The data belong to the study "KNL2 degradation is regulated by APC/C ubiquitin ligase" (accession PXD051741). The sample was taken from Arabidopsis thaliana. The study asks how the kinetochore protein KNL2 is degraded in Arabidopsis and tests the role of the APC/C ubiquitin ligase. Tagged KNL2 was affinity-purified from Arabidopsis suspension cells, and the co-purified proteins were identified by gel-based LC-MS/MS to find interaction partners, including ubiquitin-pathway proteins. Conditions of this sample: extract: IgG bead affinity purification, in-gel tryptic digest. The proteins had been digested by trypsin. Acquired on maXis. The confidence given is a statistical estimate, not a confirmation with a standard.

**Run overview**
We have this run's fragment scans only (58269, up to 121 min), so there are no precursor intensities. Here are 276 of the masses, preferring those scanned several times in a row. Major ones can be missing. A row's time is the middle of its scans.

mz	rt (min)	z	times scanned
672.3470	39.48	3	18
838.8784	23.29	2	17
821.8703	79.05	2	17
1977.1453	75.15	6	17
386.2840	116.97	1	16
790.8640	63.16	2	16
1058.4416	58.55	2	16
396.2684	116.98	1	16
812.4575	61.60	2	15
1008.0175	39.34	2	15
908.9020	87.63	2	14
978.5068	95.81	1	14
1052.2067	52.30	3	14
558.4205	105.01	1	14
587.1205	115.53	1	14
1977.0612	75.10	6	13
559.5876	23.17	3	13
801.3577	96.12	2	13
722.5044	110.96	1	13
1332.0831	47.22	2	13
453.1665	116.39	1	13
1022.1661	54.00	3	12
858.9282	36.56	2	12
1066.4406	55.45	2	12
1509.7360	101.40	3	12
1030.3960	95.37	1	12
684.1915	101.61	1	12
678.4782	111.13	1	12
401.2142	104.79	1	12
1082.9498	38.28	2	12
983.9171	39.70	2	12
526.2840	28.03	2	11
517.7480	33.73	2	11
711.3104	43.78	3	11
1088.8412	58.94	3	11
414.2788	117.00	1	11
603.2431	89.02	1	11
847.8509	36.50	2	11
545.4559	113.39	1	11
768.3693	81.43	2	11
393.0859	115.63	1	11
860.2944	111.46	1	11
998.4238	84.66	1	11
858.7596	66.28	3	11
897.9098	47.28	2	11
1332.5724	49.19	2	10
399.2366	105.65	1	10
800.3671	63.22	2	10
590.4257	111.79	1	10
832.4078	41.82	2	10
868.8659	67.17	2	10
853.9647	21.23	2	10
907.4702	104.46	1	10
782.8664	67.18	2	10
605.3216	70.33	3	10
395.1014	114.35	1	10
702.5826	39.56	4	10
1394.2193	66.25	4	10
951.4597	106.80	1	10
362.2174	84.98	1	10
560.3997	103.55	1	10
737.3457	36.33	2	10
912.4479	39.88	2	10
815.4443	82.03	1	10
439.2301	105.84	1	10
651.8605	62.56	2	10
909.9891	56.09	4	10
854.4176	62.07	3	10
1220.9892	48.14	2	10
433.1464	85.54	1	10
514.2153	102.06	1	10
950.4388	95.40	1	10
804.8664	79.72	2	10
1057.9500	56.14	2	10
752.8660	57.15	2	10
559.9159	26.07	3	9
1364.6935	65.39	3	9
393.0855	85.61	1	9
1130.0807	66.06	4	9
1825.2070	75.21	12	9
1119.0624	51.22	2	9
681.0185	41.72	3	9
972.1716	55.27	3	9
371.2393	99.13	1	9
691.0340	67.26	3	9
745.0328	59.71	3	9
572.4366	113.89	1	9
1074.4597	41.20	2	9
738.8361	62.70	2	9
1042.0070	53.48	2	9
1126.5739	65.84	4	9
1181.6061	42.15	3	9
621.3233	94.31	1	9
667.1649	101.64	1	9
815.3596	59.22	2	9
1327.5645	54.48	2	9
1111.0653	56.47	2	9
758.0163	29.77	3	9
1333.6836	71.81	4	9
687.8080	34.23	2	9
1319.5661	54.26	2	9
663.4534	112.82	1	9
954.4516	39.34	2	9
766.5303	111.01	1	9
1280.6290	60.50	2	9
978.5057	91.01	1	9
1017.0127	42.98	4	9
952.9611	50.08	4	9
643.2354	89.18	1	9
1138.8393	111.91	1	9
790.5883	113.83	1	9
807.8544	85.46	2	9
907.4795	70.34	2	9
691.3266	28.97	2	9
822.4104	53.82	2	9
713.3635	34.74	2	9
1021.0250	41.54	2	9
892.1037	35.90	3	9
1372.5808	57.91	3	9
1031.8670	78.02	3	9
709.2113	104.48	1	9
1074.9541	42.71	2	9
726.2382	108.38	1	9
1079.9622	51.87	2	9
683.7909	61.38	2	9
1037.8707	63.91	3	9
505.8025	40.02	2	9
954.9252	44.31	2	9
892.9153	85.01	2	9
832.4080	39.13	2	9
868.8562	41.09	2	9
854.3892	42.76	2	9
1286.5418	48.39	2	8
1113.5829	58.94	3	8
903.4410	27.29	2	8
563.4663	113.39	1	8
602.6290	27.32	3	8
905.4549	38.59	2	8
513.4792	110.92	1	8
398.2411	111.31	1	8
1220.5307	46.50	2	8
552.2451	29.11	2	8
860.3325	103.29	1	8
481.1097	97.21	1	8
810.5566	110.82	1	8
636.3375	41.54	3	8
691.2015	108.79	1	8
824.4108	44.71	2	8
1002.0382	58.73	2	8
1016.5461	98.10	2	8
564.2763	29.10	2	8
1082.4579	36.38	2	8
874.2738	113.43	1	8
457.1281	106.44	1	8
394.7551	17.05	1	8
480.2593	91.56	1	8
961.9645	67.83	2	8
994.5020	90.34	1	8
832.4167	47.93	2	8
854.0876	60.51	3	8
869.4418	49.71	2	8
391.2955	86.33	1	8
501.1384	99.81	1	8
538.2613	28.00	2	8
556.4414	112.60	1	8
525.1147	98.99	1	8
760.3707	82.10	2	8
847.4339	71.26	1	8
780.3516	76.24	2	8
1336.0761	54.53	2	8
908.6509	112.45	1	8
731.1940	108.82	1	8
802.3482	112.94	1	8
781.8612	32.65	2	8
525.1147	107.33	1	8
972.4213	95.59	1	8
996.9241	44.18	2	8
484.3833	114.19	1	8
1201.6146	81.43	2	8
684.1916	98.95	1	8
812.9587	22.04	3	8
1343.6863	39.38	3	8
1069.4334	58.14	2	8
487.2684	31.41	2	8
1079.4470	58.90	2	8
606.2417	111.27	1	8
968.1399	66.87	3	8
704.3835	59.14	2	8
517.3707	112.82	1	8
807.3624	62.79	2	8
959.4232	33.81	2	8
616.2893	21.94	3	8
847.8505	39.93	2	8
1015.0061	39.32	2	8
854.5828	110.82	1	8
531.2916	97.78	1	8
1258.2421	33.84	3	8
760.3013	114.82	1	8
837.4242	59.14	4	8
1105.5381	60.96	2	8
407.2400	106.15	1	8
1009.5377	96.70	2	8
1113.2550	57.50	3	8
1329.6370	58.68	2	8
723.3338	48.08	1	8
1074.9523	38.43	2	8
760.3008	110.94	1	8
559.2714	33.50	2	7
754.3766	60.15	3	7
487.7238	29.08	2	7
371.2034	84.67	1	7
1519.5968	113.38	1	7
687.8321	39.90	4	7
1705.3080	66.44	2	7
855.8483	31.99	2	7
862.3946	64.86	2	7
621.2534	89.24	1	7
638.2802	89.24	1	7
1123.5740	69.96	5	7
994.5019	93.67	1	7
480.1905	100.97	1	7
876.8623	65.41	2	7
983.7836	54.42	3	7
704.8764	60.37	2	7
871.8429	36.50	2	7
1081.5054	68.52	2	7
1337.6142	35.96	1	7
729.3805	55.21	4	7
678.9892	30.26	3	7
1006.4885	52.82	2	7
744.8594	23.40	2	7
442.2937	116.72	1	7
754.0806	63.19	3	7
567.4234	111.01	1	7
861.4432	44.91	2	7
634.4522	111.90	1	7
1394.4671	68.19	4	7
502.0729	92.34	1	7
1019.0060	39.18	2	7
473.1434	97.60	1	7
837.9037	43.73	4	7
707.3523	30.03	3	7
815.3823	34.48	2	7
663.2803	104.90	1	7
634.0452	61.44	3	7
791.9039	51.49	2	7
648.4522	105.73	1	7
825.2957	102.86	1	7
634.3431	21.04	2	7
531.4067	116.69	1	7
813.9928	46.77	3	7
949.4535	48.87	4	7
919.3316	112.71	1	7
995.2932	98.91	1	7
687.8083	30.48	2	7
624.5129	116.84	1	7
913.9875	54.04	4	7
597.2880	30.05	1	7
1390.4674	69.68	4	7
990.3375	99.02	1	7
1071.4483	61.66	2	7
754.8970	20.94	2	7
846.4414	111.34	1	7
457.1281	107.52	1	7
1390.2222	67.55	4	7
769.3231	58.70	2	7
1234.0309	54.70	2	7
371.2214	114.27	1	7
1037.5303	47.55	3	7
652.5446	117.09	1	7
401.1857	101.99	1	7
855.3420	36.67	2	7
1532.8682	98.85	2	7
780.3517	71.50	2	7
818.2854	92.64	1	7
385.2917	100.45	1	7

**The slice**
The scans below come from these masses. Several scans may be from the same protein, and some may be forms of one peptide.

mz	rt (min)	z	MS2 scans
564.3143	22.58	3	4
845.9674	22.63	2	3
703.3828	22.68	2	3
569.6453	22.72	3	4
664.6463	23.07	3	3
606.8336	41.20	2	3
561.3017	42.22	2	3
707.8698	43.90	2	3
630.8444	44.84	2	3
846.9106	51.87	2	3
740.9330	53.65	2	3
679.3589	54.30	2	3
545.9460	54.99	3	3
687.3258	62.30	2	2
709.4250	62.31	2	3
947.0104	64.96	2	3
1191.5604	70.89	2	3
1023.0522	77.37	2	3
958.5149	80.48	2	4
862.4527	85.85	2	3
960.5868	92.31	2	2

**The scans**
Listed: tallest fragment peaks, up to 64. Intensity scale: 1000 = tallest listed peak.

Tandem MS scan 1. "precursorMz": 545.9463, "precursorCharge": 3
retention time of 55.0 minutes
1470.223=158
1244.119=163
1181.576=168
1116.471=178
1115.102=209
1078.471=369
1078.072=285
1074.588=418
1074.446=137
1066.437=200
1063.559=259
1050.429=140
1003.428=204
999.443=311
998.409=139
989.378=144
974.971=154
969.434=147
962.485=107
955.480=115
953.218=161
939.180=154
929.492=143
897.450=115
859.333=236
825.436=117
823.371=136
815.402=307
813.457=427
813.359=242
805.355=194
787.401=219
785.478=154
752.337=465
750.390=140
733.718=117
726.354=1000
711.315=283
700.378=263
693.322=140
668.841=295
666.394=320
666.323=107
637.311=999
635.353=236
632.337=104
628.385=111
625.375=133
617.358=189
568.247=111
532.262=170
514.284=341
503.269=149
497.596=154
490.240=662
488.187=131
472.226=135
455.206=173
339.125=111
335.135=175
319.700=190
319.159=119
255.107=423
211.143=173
Call: AIDRPLFADFWER (confidence 99%)
Labelled peaks: 319.159 -> y4++, 472.226 -> y3-H2O, 490.240 -> y3, 637.311 -> y4, 666.394 -> b6, 668.841 -> y10++, 726.354 -> y11++, 752.337 -> y5, 805.355 -> y6-H2O, 813.457 -> b7, 823.371 -> y6

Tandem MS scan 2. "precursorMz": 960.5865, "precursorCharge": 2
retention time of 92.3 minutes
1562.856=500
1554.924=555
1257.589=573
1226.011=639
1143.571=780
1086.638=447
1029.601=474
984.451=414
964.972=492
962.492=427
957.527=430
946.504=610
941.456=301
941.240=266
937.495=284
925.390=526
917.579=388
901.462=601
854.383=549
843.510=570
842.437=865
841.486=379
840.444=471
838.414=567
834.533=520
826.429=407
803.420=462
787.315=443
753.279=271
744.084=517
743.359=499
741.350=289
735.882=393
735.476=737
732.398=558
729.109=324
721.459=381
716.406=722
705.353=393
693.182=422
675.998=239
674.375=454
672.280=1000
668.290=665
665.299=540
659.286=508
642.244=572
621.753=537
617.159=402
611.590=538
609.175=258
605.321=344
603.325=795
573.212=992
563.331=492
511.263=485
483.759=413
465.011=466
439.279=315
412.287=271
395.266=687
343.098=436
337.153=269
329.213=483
Call: GVPAIIAVLGSILLPYPAR (confidence 90%)
Labelled peaks: 603.325 -> y5, 716.406 -> y6, 721.459 -> b8, 834.533 -> b9, 1029.601 -> y9, 1086.638 -> y10

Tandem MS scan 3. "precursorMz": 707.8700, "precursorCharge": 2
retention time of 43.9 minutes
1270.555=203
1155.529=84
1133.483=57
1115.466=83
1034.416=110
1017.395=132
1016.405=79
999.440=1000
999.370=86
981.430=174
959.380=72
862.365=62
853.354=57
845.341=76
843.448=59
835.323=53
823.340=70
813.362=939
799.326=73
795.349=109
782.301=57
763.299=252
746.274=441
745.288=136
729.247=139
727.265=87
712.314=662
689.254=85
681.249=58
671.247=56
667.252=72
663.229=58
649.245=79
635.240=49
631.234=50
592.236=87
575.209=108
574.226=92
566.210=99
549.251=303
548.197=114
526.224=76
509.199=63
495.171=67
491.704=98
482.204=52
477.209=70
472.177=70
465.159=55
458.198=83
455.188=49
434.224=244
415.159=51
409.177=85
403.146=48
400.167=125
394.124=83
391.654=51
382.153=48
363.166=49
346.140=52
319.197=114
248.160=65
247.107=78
Call: ELESLC(cam)NPIIAR (confidence 60%)
Labelled peaks: 843.448 -> y7

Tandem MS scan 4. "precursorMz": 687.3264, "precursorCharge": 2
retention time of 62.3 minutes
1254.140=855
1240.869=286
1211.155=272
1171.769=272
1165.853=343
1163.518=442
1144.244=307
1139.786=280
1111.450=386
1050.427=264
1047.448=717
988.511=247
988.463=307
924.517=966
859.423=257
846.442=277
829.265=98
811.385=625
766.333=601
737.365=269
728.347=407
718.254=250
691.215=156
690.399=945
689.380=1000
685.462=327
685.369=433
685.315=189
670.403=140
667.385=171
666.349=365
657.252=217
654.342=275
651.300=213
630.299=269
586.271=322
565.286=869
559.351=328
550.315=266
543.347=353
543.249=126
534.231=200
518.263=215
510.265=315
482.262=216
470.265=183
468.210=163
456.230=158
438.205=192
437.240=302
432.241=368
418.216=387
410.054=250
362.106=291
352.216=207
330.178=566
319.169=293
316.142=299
Call: QAWLM(ox)YFWGR (confidence 90%)
Labelled peaks: 418.216 -> y3, 565.286 -> y4, 728.347 -> y5, 811.385 -> y6-CH4SO, 988.463 -> y7

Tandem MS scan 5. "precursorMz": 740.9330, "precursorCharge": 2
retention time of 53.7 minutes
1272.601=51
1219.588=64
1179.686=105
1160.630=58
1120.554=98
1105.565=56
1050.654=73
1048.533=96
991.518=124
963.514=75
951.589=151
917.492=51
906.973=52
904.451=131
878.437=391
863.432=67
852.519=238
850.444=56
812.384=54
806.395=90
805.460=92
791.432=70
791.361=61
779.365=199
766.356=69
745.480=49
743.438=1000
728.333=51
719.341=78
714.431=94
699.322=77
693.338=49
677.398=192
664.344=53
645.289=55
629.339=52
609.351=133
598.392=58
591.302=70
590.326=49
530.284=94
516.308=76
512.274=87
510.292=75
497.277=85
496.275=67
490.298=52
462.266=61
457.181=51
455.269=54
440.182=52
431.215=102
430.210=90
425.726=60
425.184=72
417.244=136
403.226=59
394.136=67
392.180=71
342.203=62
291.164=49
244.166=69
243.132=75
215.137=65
Call: STLEVVLPEAVVPK (confidence 90%)
Labelled peaks: 244.166 -> y2, 431.215 -> b4, 512.274 -> b5-H2O, 530.284 -> b5, 852.519 -> y8, 951.589 -> y9, 1050.654 -> y10, 1179.686 -> y11

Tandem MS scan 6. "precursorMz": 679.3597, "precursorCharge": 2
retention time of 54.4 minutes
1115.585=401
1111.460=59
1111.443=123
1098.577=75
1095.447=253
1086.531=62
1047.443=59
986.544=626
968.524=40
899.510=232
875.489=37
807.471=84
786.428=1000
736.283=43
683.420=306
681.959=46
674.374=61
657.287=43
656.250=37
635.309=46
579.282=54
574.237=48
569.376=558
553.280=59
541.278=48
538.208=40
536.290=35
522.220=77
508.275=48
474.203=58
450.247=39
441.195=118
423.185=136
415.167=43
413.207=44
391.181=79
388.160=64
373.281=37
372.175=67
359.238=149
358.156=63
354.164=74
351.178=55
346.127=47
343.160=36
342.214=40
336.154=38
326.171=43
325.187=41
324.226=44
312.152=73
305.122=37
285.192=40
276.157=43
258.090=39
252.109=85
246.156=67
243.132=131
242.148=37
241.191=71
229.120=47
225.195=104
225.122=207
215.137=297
Call: ELESLCNPIIAR (confidence 99%)
Labelled peaks: 215.137 -> a2, 225.122 -> b2-H2O, 243.132 -> b2, 246.156 -> y2, 324.226 -> PII internal, 325.187 -> NPI internal, 342.214 -> y6++, 354.164 -> b3-H2O, 359.238 -> y3, 372.175 -> b3, 441.195 -> b4-H2O, 569.376 -> y5, 657.287 -> b6-H2O, 683.420 -> y6, 786.428 -> y7, 899.510 -> y8, 968.524 -> y9-H2O, 986.544 -> y9, 1115.585 -> y10

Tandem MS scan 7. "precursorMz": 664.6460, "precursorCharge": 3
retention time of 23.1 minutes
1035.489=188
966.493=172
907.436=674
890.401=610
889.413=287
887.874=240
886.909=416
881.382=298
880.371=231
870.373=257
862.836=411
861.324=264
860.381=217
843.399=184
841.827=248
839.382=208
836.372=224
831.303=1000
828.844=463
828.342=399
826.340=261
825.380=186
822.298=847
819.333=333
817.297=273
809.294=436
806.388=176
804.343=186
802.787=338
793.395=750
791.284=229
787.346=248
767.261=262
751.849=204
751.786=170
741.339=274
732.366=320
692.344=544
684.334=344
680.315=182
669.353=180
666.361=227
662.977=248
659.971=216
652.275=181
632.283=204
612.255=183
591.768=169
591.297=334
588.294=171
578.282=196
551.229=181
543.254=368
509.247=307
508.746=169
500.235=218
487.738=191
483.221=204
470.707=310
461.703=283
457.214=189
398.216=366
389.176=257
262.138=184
Call: FLHETSQNQNTTTDLDK (confidence 99%)
Labelled peaks: 262.138 -> y2, 398.216 -> b3, 470.707 -> b8-NH3++, 509.247 -> b4-H2O, 543.254 -> b9++, 591.297 -> y5, 591.768 -> b10-NH3++, 692.344 -> y6, 751.849 -> b13++, 793.395 -> y7, 825.380 -> b7-H2O, 843.399 -> b7, 890.401 -> y8-NH3, 907.436 -> y8, 1035.489 -> y9

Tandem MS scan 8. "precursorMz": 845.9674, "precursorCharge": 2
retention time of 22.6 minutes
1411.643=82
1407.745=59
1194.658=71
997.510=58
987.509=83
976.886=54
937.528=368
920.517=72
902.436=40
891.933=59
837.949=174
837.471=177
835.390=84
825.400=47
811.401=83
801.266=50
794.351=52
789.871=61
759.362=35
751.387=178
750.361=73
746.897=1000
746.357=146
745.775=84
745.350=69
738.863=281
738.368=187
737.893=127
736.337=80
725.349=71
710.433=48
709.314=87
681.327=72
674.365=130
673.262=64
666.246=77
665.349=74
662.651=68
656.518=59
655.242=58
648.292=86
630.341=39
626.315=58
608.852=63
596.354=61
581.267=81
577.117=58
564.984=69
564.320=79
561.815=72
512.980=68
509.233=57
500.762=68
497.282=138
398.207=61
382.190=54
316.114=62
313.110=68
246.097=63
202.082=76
Call: VVSGPGEKPMIVVNHK (confidence 90%)
Labelled peaks: 398.207 -> y3, 497.282 -> y4, 596.354 -> y5, 626.315 -> b7, 737.893 -> y14-H2O++, 746.897 -> y14++, 837.471 -> p-NH3++, 920.517 -> y8-NH3, 937.528 -> y8, 1194.658 -> b12, 1407.745 -> b14

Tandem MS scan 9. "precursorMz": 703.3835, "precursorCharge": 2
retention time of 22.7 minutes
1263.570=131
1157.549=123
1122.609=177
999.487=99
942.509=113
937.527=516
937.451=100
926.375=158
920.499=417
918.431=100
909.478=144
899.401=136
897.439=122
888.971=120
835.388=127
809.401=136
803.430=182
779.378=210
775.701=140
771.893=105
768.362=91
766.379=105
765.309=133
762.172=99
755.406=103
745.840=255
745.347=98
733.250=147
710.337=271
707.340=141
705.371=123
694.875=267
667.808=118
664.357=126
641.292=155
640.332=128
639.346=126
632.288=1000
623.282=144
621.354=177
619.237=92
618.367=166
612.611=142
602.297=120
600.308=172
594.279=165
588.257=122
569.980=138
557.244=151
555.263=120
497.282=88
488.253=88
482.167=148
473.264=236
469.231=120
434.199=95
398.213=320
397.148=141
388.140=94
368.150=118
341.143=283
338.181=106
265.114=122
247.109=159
Relative to scan 8, the neutral mass is about 285.17 Da lighter. The peaks in common include that scan's y3, y4 and y8. Shifted by that mass: that scan's b7 to 341.143 (b4 here), b12 to 909.478 (b9 here).
Call: GPGEKPMIVVNHK (confidence 65%)
Labelled peaks: 341.143 -> b4, 398.213 -> y3, 469.231 -> b5, 497.282 -> y4, 694.875 -> p-NH3++, 909.478 -> b9, 920.499 -> y8-NH3, 937.527 -> y8, 1122.609 -> b11

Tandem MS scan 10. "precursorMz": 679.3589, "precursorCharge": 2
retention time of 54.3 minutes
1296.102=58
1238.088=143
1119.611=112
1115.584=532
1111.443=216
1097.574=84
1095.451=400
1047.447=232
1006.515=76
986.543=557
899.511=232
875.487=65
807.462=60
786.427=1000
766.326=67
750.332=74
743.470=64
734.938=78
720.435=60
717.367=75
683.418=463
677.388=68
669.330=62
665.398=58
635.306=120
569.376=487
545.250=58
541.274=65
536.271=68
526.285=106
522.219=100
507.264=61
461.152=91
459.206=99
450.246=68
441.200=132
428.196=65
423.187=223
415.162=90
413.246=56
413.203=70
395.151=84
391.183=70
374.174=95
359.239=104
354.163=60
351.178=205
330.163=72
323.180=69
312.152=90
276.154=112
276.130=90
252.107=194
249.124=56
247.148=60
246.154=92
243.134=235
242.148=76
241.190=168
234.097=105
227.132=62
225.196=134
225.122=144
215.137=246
The same precursor as scan 6 and at about the same time. The peaks in common include scan 6's y2, y3, y5, y6, y7, y8, y9 and y10.
Call: ELESLCNPIIAR (confidence 99%)
Labelled peaks: 215.137 -> a2, 225.122 -> b2-H2O, 243.134 -> b2, 246.154 -> y2, 312.152 -> LES-H2O internal, 330.163 -> LES internal, 354.163 -> b3-H2O, 359.239 -> y3, 428.196 -> LCNP internal, 441.200 -> b4-H2O, 459.206 -> b4, 569.376 -> y5, 683.418 -> y6, 786.427 -> y7, 899.511 -> y8, 986.543 -> y9, 1097.574 -> y10-H2O, 1115.584 -> y10

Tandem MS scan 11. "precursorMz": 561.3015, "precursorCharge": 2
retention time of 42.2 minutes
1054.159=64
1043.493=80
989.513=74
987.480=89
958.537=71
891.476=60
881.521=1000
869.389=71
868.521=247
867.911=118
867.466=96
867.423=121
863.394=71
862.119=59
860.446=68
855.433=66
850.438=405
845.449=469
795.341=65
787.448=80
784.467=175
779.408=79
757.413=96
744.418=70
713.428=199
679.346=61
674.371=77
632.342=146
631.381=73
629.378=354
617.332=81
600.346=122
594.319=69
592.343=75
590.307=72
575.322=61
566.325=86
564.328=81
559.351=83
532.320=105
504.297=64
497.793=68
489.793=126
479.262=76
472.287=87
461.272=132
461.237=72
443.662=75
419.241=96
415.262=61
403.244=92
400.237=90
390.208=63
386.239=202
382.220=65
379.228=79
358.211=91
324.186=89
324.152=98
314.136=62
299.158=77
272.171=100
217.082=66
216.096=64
Call: YLSEPIFPR (confidence 99%)
Labelled peaks: 272.171 -> y2, 314.136 -> SEP internal, 358.211 -> PIF internal, 419.241 -> y3, 532.320 -> y4, 629.378 -> y5, 845.449 -> y7, 850.438 -> b7, 958.537 -> y8

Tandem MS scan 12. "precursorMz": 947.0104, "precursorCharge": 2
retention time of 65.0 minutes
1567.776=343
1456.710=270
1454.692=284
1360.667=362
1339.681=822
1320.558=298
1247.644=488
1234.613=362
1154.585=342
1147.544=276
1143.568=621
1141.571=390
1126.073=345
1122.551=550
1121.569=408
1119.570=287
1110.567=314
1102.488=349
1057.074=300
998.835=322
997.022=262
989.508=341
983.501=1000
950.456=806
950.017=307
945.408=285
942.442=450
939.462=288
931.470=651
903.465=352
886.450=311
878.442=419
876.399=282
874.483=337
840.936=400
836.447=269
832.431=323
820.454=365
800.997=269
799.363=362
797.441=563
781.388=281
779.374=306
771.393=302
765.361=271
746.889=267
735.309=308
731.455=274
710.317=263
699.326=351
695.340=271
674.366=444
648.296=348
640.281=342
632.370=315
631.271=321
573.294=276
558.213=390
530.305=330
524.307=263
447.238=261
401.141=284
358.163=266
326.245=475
Call: VLLLDGADISDTGLSYLK (confidence 90%)
Labelled peaks: 326.245 -> b3, 797.441 -> b8, 832.431 -> y16-NH3++, 840.936 -> y16++, 983.501 -> y9, 1339.681 -> y13, 1454.692 -> y14, 1567.776 -> y15

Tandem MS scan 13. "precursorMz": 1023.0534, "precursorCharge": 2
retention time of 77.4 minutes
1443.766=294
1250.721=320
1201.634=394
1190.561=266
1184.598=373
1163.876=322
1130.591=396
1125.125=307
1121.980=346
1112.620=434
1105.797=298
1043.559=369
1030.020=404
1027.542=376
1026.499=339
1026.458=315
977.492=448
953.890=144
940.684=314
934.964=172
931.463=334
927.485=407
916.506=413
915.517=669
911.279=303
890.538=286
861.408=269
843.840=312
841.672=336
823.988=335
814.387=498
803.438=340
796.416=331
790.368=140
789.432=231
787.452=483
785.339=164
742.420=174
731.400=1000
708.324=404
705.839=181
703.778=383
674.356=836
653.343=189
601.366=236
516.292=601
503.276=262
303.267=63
Call: LLDFLEIASQQLSANLNR (confidence 99%)
Labelled peaks: 516.292 -> y4, 674.356 -> y6, 731.400 -> b6, 787.452 -> y7, 915.517 -> b8, 1043.559 -> y9, 1112.620 -> b10-H2O, 1130.591 -> b10, 1184.598 -> y11-NH3, 1201.634 -> y11, 1443.766 -> y13

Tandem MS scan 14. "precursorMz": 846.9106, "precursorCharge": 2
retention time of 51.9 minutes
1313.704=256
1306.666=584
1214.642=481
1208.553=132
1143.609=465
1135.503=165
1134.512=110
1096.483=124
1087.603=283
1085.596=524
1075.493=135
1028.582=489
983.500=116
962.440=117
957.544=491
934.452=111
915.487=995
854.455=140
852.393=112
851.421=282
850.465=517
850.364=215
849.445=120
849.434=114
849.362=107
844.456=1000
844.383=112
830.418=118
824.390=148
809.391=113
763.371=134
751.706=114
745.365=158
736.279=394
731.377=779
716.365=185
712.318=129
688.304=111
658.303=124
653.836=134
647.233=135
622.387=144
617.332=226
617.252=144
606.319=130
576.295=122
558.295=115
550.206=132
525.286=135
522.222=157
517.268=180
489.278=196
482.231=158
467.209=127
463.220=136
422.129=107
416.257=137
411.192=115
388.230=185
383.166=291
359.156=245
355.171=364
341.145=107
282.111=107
Call: GDDVYDAILNQTNVR (confidence 99%)
Labelled peaks: 388.230 -> y3, 463.220 -> YDAI internal, 489.278 -> y4, 522.222 -> a5, 550.206 -> b5, 617.332 -> y5, 647.233 -> b6-H2O, 653.836 -> y11++, 731.377 -> y6, 736.279 -> b7, 809.391 -> y14-H2O++, 844.456 -> y7, 849.362 -> b8, 934.452 -> a9, 957.544 -> y8, 962.440 -> b9, 1028.582 -> y9, 1143.609 -> y10, 1306.666 -> y11

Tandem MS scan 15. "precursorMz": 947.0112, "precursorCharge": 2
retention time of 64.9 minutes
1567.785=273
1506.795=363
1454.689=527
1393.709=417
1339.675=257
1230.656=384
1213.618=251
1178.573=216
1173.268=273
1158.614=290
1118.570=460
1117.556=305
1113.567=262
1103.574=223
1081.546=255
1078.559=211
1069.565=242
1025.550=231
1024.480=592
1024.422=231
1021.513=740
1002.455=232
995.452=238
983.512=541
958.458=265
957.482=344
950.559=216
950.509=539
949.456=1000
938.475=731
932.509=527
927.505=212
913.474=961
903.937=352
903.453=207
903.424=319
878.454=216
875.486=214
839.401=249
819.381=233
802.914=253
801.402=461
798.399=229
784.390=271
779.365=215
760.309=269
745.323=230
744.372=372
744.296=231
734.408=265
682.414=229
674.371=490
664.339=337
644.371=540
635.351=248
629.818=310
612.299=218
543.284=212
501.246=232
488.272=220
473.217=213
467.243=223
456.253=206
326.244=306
The same precursor as scan 12 and at about the same time. The peaks in common include scan 12's b3, y9, y13, y14 and y15.
Call: VLLLDGADISDTGLSYLK (confidence 90%)
Labelled peaks: 326.244 -> b3, 682.414 -> b7, 784.390 -> y15++, 878.454 -> y8-H2O, 983.512 -> y9, 1078.559 -> y10-H2O, 1213.618 -> b12, 1339.675 -> y13, 1454.689 -> y14, 1567.785 -> y15

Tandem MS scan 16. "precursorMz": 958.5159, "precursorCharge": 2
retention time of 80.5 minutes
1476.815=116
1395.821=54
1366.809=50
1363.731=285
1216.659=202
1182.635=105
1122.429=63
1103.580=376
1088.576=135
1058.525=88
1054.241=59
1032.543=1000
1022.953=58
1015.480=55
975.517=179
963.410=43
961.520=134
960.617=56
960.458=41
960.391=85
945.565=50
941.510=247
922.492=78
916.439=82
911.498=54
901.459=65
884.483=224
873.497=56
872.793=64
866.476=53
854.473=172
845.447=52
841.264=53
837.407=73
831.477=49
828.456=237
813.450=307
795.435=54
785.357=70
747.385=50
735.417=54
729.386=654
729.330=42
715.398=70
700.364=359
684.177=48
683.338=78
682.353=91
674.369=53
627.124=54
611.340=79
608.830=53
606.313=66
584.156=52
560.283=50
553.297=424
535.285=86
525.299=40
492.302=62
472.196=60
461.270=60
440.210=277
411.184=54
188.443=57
Call: unidentified

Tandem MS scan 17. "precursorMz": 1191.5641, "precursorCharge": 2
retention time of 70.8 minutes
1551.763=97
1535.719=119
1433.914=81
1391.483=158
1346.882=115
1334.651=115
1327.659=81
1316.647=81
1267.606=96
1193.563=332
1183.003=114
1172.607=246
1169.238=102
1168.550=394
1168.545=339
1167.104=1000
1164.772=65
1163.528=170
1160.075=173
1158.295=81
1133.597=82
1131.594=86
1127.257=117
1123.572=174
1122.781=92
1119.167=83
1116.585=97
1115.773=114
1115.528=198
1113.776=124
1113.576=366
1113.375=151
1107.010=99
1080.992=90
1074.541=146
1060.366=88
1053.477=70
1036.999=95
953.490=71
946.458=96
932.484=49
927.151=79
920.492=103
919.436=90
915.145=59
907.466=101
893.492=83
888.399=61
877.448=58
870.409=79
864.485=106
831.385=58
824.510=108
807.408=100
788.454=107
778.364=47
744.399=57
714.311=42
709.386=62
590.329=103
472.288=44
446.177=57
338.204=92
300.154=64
Call: DLSDLTGEGNIESMLSVEM(ox)GLR (confidence 60%)
Labelled peaks: 807.408 -> y7, 831.385 -> b8, 888.399 -> b9, 920.492 -> y8, 1115.528 -> b11, 1267.606 -> y11, 1551.763 -> y14

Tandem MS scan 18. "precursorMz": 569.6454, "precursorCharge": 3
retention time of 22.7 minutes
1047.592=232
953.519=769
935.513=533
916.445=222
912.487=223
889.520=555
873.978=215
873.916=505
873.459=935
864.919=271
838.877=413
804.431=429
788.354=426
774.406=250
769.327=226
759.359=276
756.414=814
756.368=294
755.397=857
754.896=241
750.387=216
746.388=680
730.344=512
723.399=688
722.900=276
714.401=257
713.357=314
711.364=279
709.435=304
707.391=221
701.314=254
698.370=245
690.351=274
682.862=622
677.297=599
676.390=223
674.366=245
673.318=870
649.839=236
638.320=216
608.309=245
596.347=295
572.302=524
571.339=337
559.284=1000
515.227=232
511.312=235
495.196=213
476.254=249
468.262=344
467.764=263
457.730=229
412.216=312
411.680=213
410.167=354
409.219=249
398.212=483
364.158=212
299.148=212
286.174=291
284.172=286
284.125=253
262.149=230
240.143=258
Relative to scan 8, the neutral mass is about 15.99 Da heavier. The peaks in common include scan 8's y3 and y5. Shifted by that mass, divided by the ion's charge: that scan's y8 to 953.519, y14++ to 754.896.
Call: VVSGPGEKPM(ox)IVVNHK (confidence 99%)
Labelled peaks: 284.125 -> PGE internal, 284.172 -> y2, 286.174 -> b3, 398.212 -> y3, 412.216 -> PGEK internal, 596.347 -> y5, 608.309 -> b7-H2O, 674.366 -> y12-NH3++, 682.862 -> y12++, 709.435 -> y6, 722.900 -> y14-CH4SO++, 746.388 -> y14-NH3++, 754.896 -> y14++, 804.431 -> y15++, 889.520 -> y8-CH4SO, 953.519 -> y8

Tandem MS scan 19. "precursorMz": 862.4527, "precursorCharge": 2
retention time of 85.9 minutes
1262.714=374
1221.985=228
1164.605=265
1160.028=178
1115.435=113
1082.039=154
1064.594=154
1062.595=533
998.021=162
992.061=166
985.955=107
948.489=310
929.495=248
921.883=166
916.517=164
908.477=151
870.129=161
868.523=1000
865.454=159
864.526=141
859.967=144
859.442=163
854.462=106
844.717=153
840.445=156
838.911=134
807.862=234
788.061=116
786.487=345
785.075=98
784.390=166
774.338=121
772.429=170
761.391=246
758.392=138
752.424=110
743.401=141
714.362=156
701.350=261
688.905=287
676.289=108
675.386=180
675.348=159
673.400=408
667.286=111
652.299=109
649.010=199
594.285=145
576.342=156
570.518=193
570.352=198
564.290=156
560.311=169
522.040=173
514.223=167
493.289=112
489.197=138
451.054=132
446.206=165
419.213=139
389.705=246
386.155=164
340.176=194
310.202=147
Call: ADFQTVFELLSNALR (confidence 90%)
Labelled peaks: 560.311 -> y5, 673.400 -> y6, 786.487 -> y7, 1062.595 -> y9, 1164.605 -> b10, 1262.714 -> y11

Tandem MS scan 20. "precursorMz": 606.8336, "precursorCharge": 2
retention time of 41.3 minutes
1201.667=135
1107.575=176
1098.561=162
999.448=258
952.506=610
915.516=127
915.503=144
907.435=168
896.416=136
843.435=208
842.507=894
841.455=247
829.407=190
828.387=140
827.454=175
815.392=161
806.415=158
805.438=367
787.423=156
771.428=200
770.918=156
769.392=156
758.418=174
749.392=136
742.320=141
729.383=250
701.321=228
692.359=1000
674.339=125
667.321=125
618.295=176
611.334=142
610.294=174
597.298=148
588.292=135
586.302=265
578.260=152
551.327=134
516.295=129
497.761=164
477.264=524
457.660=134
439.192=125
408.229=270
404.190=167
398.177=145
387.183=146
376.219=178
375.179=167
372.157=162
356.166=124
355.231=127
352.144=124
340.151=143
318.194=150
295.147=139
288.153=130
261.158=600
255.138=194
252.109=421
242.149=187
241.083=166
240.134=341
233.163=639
Call: IFFISQTGTAK (confidence 98%)
Labelled peaks: 233.163 -> a2, 261.158 -> b2, 376.219 -> y4, 408.229 -> b3, 477.264 -> y5, 588.292 -> y6-NH3, 674.339 -> y7-H2O, 692.359 -> y7, 787.423 -> y8-H2O, 805.438 -> y8, 952.506 -> y9

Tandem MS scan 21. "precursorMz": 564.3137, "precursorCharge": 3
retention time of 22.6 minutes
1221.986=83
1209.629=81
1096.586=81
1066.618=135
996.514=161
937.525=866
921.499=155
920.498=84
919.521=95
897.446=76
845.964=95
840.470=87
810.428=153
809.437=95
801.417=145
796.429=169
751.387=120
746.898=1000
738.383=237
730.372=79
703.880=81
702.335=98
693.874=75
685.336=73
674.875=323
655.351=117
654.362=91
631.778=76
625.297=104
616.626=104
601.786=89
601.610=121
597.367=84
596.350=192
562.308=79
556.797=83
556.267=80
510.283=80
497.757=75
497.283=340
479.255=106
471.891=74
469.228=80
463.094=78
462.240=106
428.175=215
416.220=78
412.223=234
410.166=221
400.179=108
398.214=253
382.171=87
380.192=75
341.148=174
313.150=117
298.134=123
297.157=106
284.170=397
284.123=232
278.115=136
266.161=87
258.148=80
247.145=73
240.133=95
Same neutral mass as scan 8, in a different charge state and at about the same time. Recurring here: that scan's y3, y4, y5, y8 and y14++.
Call: VVSGPGEKPMIVVNHK (confidence 99%)
Labelled peaks: 266.161 -> y2-H2O, 284.123 -> PGE internal, 284.170 -> y2, 398.214 -> y3, 412.223 -> y7-NH3++, 479.255 -> b6-H2O, 497.283 -> y4, 596.350 -> y5, 654.362 -> PMIVVN internal, 674.875 -> y12++, 738.383 -> y14-NH3++, 746.898 -> y14++, 796.429 -> y15++, 840.470 -> y7, 845.964 -> p++, 920.498 -> y8-NH3, 937.525 -> y8

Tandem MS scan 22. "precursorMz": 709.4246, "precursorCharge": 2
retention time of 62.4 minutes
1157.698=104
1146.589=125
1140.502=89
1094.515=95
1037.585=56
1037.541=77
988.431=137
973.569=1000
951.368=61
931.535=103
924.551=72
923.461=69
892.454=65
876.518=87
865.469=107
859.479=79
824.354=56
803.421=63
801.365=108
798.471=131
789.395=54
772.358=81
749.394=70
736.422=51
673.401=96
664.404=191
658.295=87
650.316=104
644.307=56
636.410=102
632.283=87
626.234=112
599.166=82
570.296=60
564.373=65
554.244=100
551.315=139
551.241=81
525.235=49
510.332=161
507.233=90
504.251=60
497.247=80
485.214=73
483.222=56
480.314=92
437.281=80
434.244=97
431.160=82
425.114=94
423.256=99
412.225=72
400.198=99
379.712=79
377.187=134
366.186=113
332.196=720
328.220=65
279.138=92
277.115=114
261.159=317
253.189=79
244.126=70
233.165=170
Call: FLALPGPSLVLYK (confidence 90%)
Labelled peaks: 233.165 -> a2, 261.159 -> b2, 332.196 -> b3, 423.256 -> y3, 551.315 -> PGPSLV internal, 859.479 -> y8-NH3, 876.518 -> y8, 973.569 -> y9, 1157.698 -> y11

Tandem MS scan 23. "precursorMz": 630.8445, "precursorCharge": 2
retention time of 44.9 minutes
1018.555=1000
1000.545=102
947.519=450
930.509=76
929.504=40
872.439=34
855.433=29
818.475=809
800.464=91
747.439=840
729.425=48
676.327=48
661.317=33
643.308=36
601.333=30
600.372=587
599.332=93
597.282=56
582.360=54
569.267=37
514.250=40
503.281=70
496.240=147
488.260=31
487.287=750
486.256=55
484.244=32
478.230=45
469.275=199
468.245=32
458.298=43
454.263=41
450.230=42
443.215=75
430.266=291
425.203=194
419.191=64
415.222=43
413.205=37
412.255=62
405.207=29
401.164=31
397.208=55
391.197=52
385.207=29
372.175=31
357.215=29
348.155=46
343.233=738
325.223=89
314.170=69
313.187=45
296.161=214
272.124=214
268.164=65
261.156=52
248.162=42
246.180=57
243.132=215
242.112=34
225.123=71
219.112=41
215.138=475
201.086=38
Call: EIAEAFLGSPVK (confidence 99%)
Labelled peaks: 201.086 -> AE internal, 215.138 -> a2, 219.112 -> AF internal, 225.123 -> b2-H2O, 242.112 -> GSP internal, 243.132 -> b2, 246.180 -> y2, 272.124 -> AEA internal, 296.161 -> b3-H2O, 314.170 -> b3, 325.223 -> y3-H2O, 343.233 -> y3, 348.155 -> EAF internal, 385.207 -> IAEA internal, 412.255 -> y4-H2O, 419.191 -> AEAF internal, 425.203 -> b4-H2O, 430.266 -> y4, 443.215 -> b4, 469.275 -> y5-H2O, 486.256 -> a5, 487.287 -> y5, 496.240 -> b5-H2O, 514.250 -> b5, 582.360 -> y6-H2O, 600.372 -> y6, 643.308 -> b6-H2O, 661.317 -> b6, 729.425 -> y7-H2O, 747.439 -> y7, 800.464 -> y8-H2O, 818.475 -> y8, 929.504 -> y9-H2O, 947.519 -> y9, 1000.545 -> y10-H2O, 1018.555 -> y10

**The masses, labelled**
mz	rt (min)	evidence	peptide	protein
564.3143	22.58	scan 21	VVSGPGEKPMIVVNHK	HSP70-4
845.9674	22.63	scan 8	VVSGPGEKPMIVVNHK	HSP70-4
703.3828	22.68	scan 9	GPGEKPMIVVNHK (uncertain)	HSP70-4, if the peptide is right
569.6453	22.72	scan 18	VVSGPGEKPM(ox)IVVNHK	HSP70-4
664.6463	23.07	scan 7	FLHETSQNQNTTTDLDK	BED-type domain-containing protein (A0A178VM53)
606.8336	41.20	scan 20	IFFISQTGTAK	TYW1
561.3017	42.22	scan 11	YLSEPIFPR	BED-type domain-containing protein (A0A178VM53)
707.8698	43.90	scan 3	ELESLC(cam)NPIIAR (uncertain)	HSP70-4, if the peptide is right
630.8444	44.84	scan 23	EIAEAFLGSPVK	HSP70-4
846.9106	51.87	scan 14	GDDVYDAILNQTNVR	Poly [ADP-ribose] polymerase (A0A7G2EWU6)
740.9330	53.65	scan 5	STLEVVLPEAVVPK	RCF3
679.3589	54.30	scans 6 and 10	ELESLCNPIIAR	HSP70-4
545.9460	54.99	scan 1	AIDRPLFADFWER	TYW1
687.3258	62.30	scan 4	QAWLM(ox)YFWGR	SCD2
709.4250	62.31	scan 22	FLALPGPSLVLYK	hypothetical protein (A0A7G2F1J9)
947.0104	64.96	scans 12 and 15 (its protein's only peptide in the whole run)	VLLLDGADISDTGLSYLK	FBL10 (rests on one peptide)
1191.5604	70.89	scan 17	DLSDLTGEGNIESMLSVEM(ox)GLR (uncertain)	SCD2, if the peptide is right
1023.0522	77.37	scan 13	LLDFLEIASQQLSANLNR	TRN1
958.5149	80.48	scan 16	unknown	-
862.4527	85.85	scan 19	ADFQTVFELLSNALR	hypothetical protein (A0A7G2F1J9)
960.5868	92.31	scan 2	GVPAIIAVLGSILLPYPAR	At4g18030

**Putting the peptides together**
- Scans 1 and 20: 2 peptides of S-adenosyl-L-methionine-dependent tRNA 4-demethylwyosine synthase (TYW1, Q8RXN5). These scans cover residues 52-62 and 459-471 of its 647 residues.
- Scans 6, 8, 10, 18, 21 and 23: 3 peptides of Heat shock 70 kDa protein 4 (HSP70-4, Q9LHA8). These scans cover residues 97-112, 133-144 and 604-615 of its 650 residues. Scans 3 and 9 may belong here too.
- Scans 7 and 11: 2 peptides of BED-type domain-containing protein (AXX17_At3g15430, A0A178VM53). These scans cover residues 555-580 of its 668 residues.
- Scans 19 and 22: 2 peptides of hypothetical protein (AT9943_LOCUS16923, A0A7G2F1J9). These scans cover residues 486-500 and 572-584 of its 658 residues.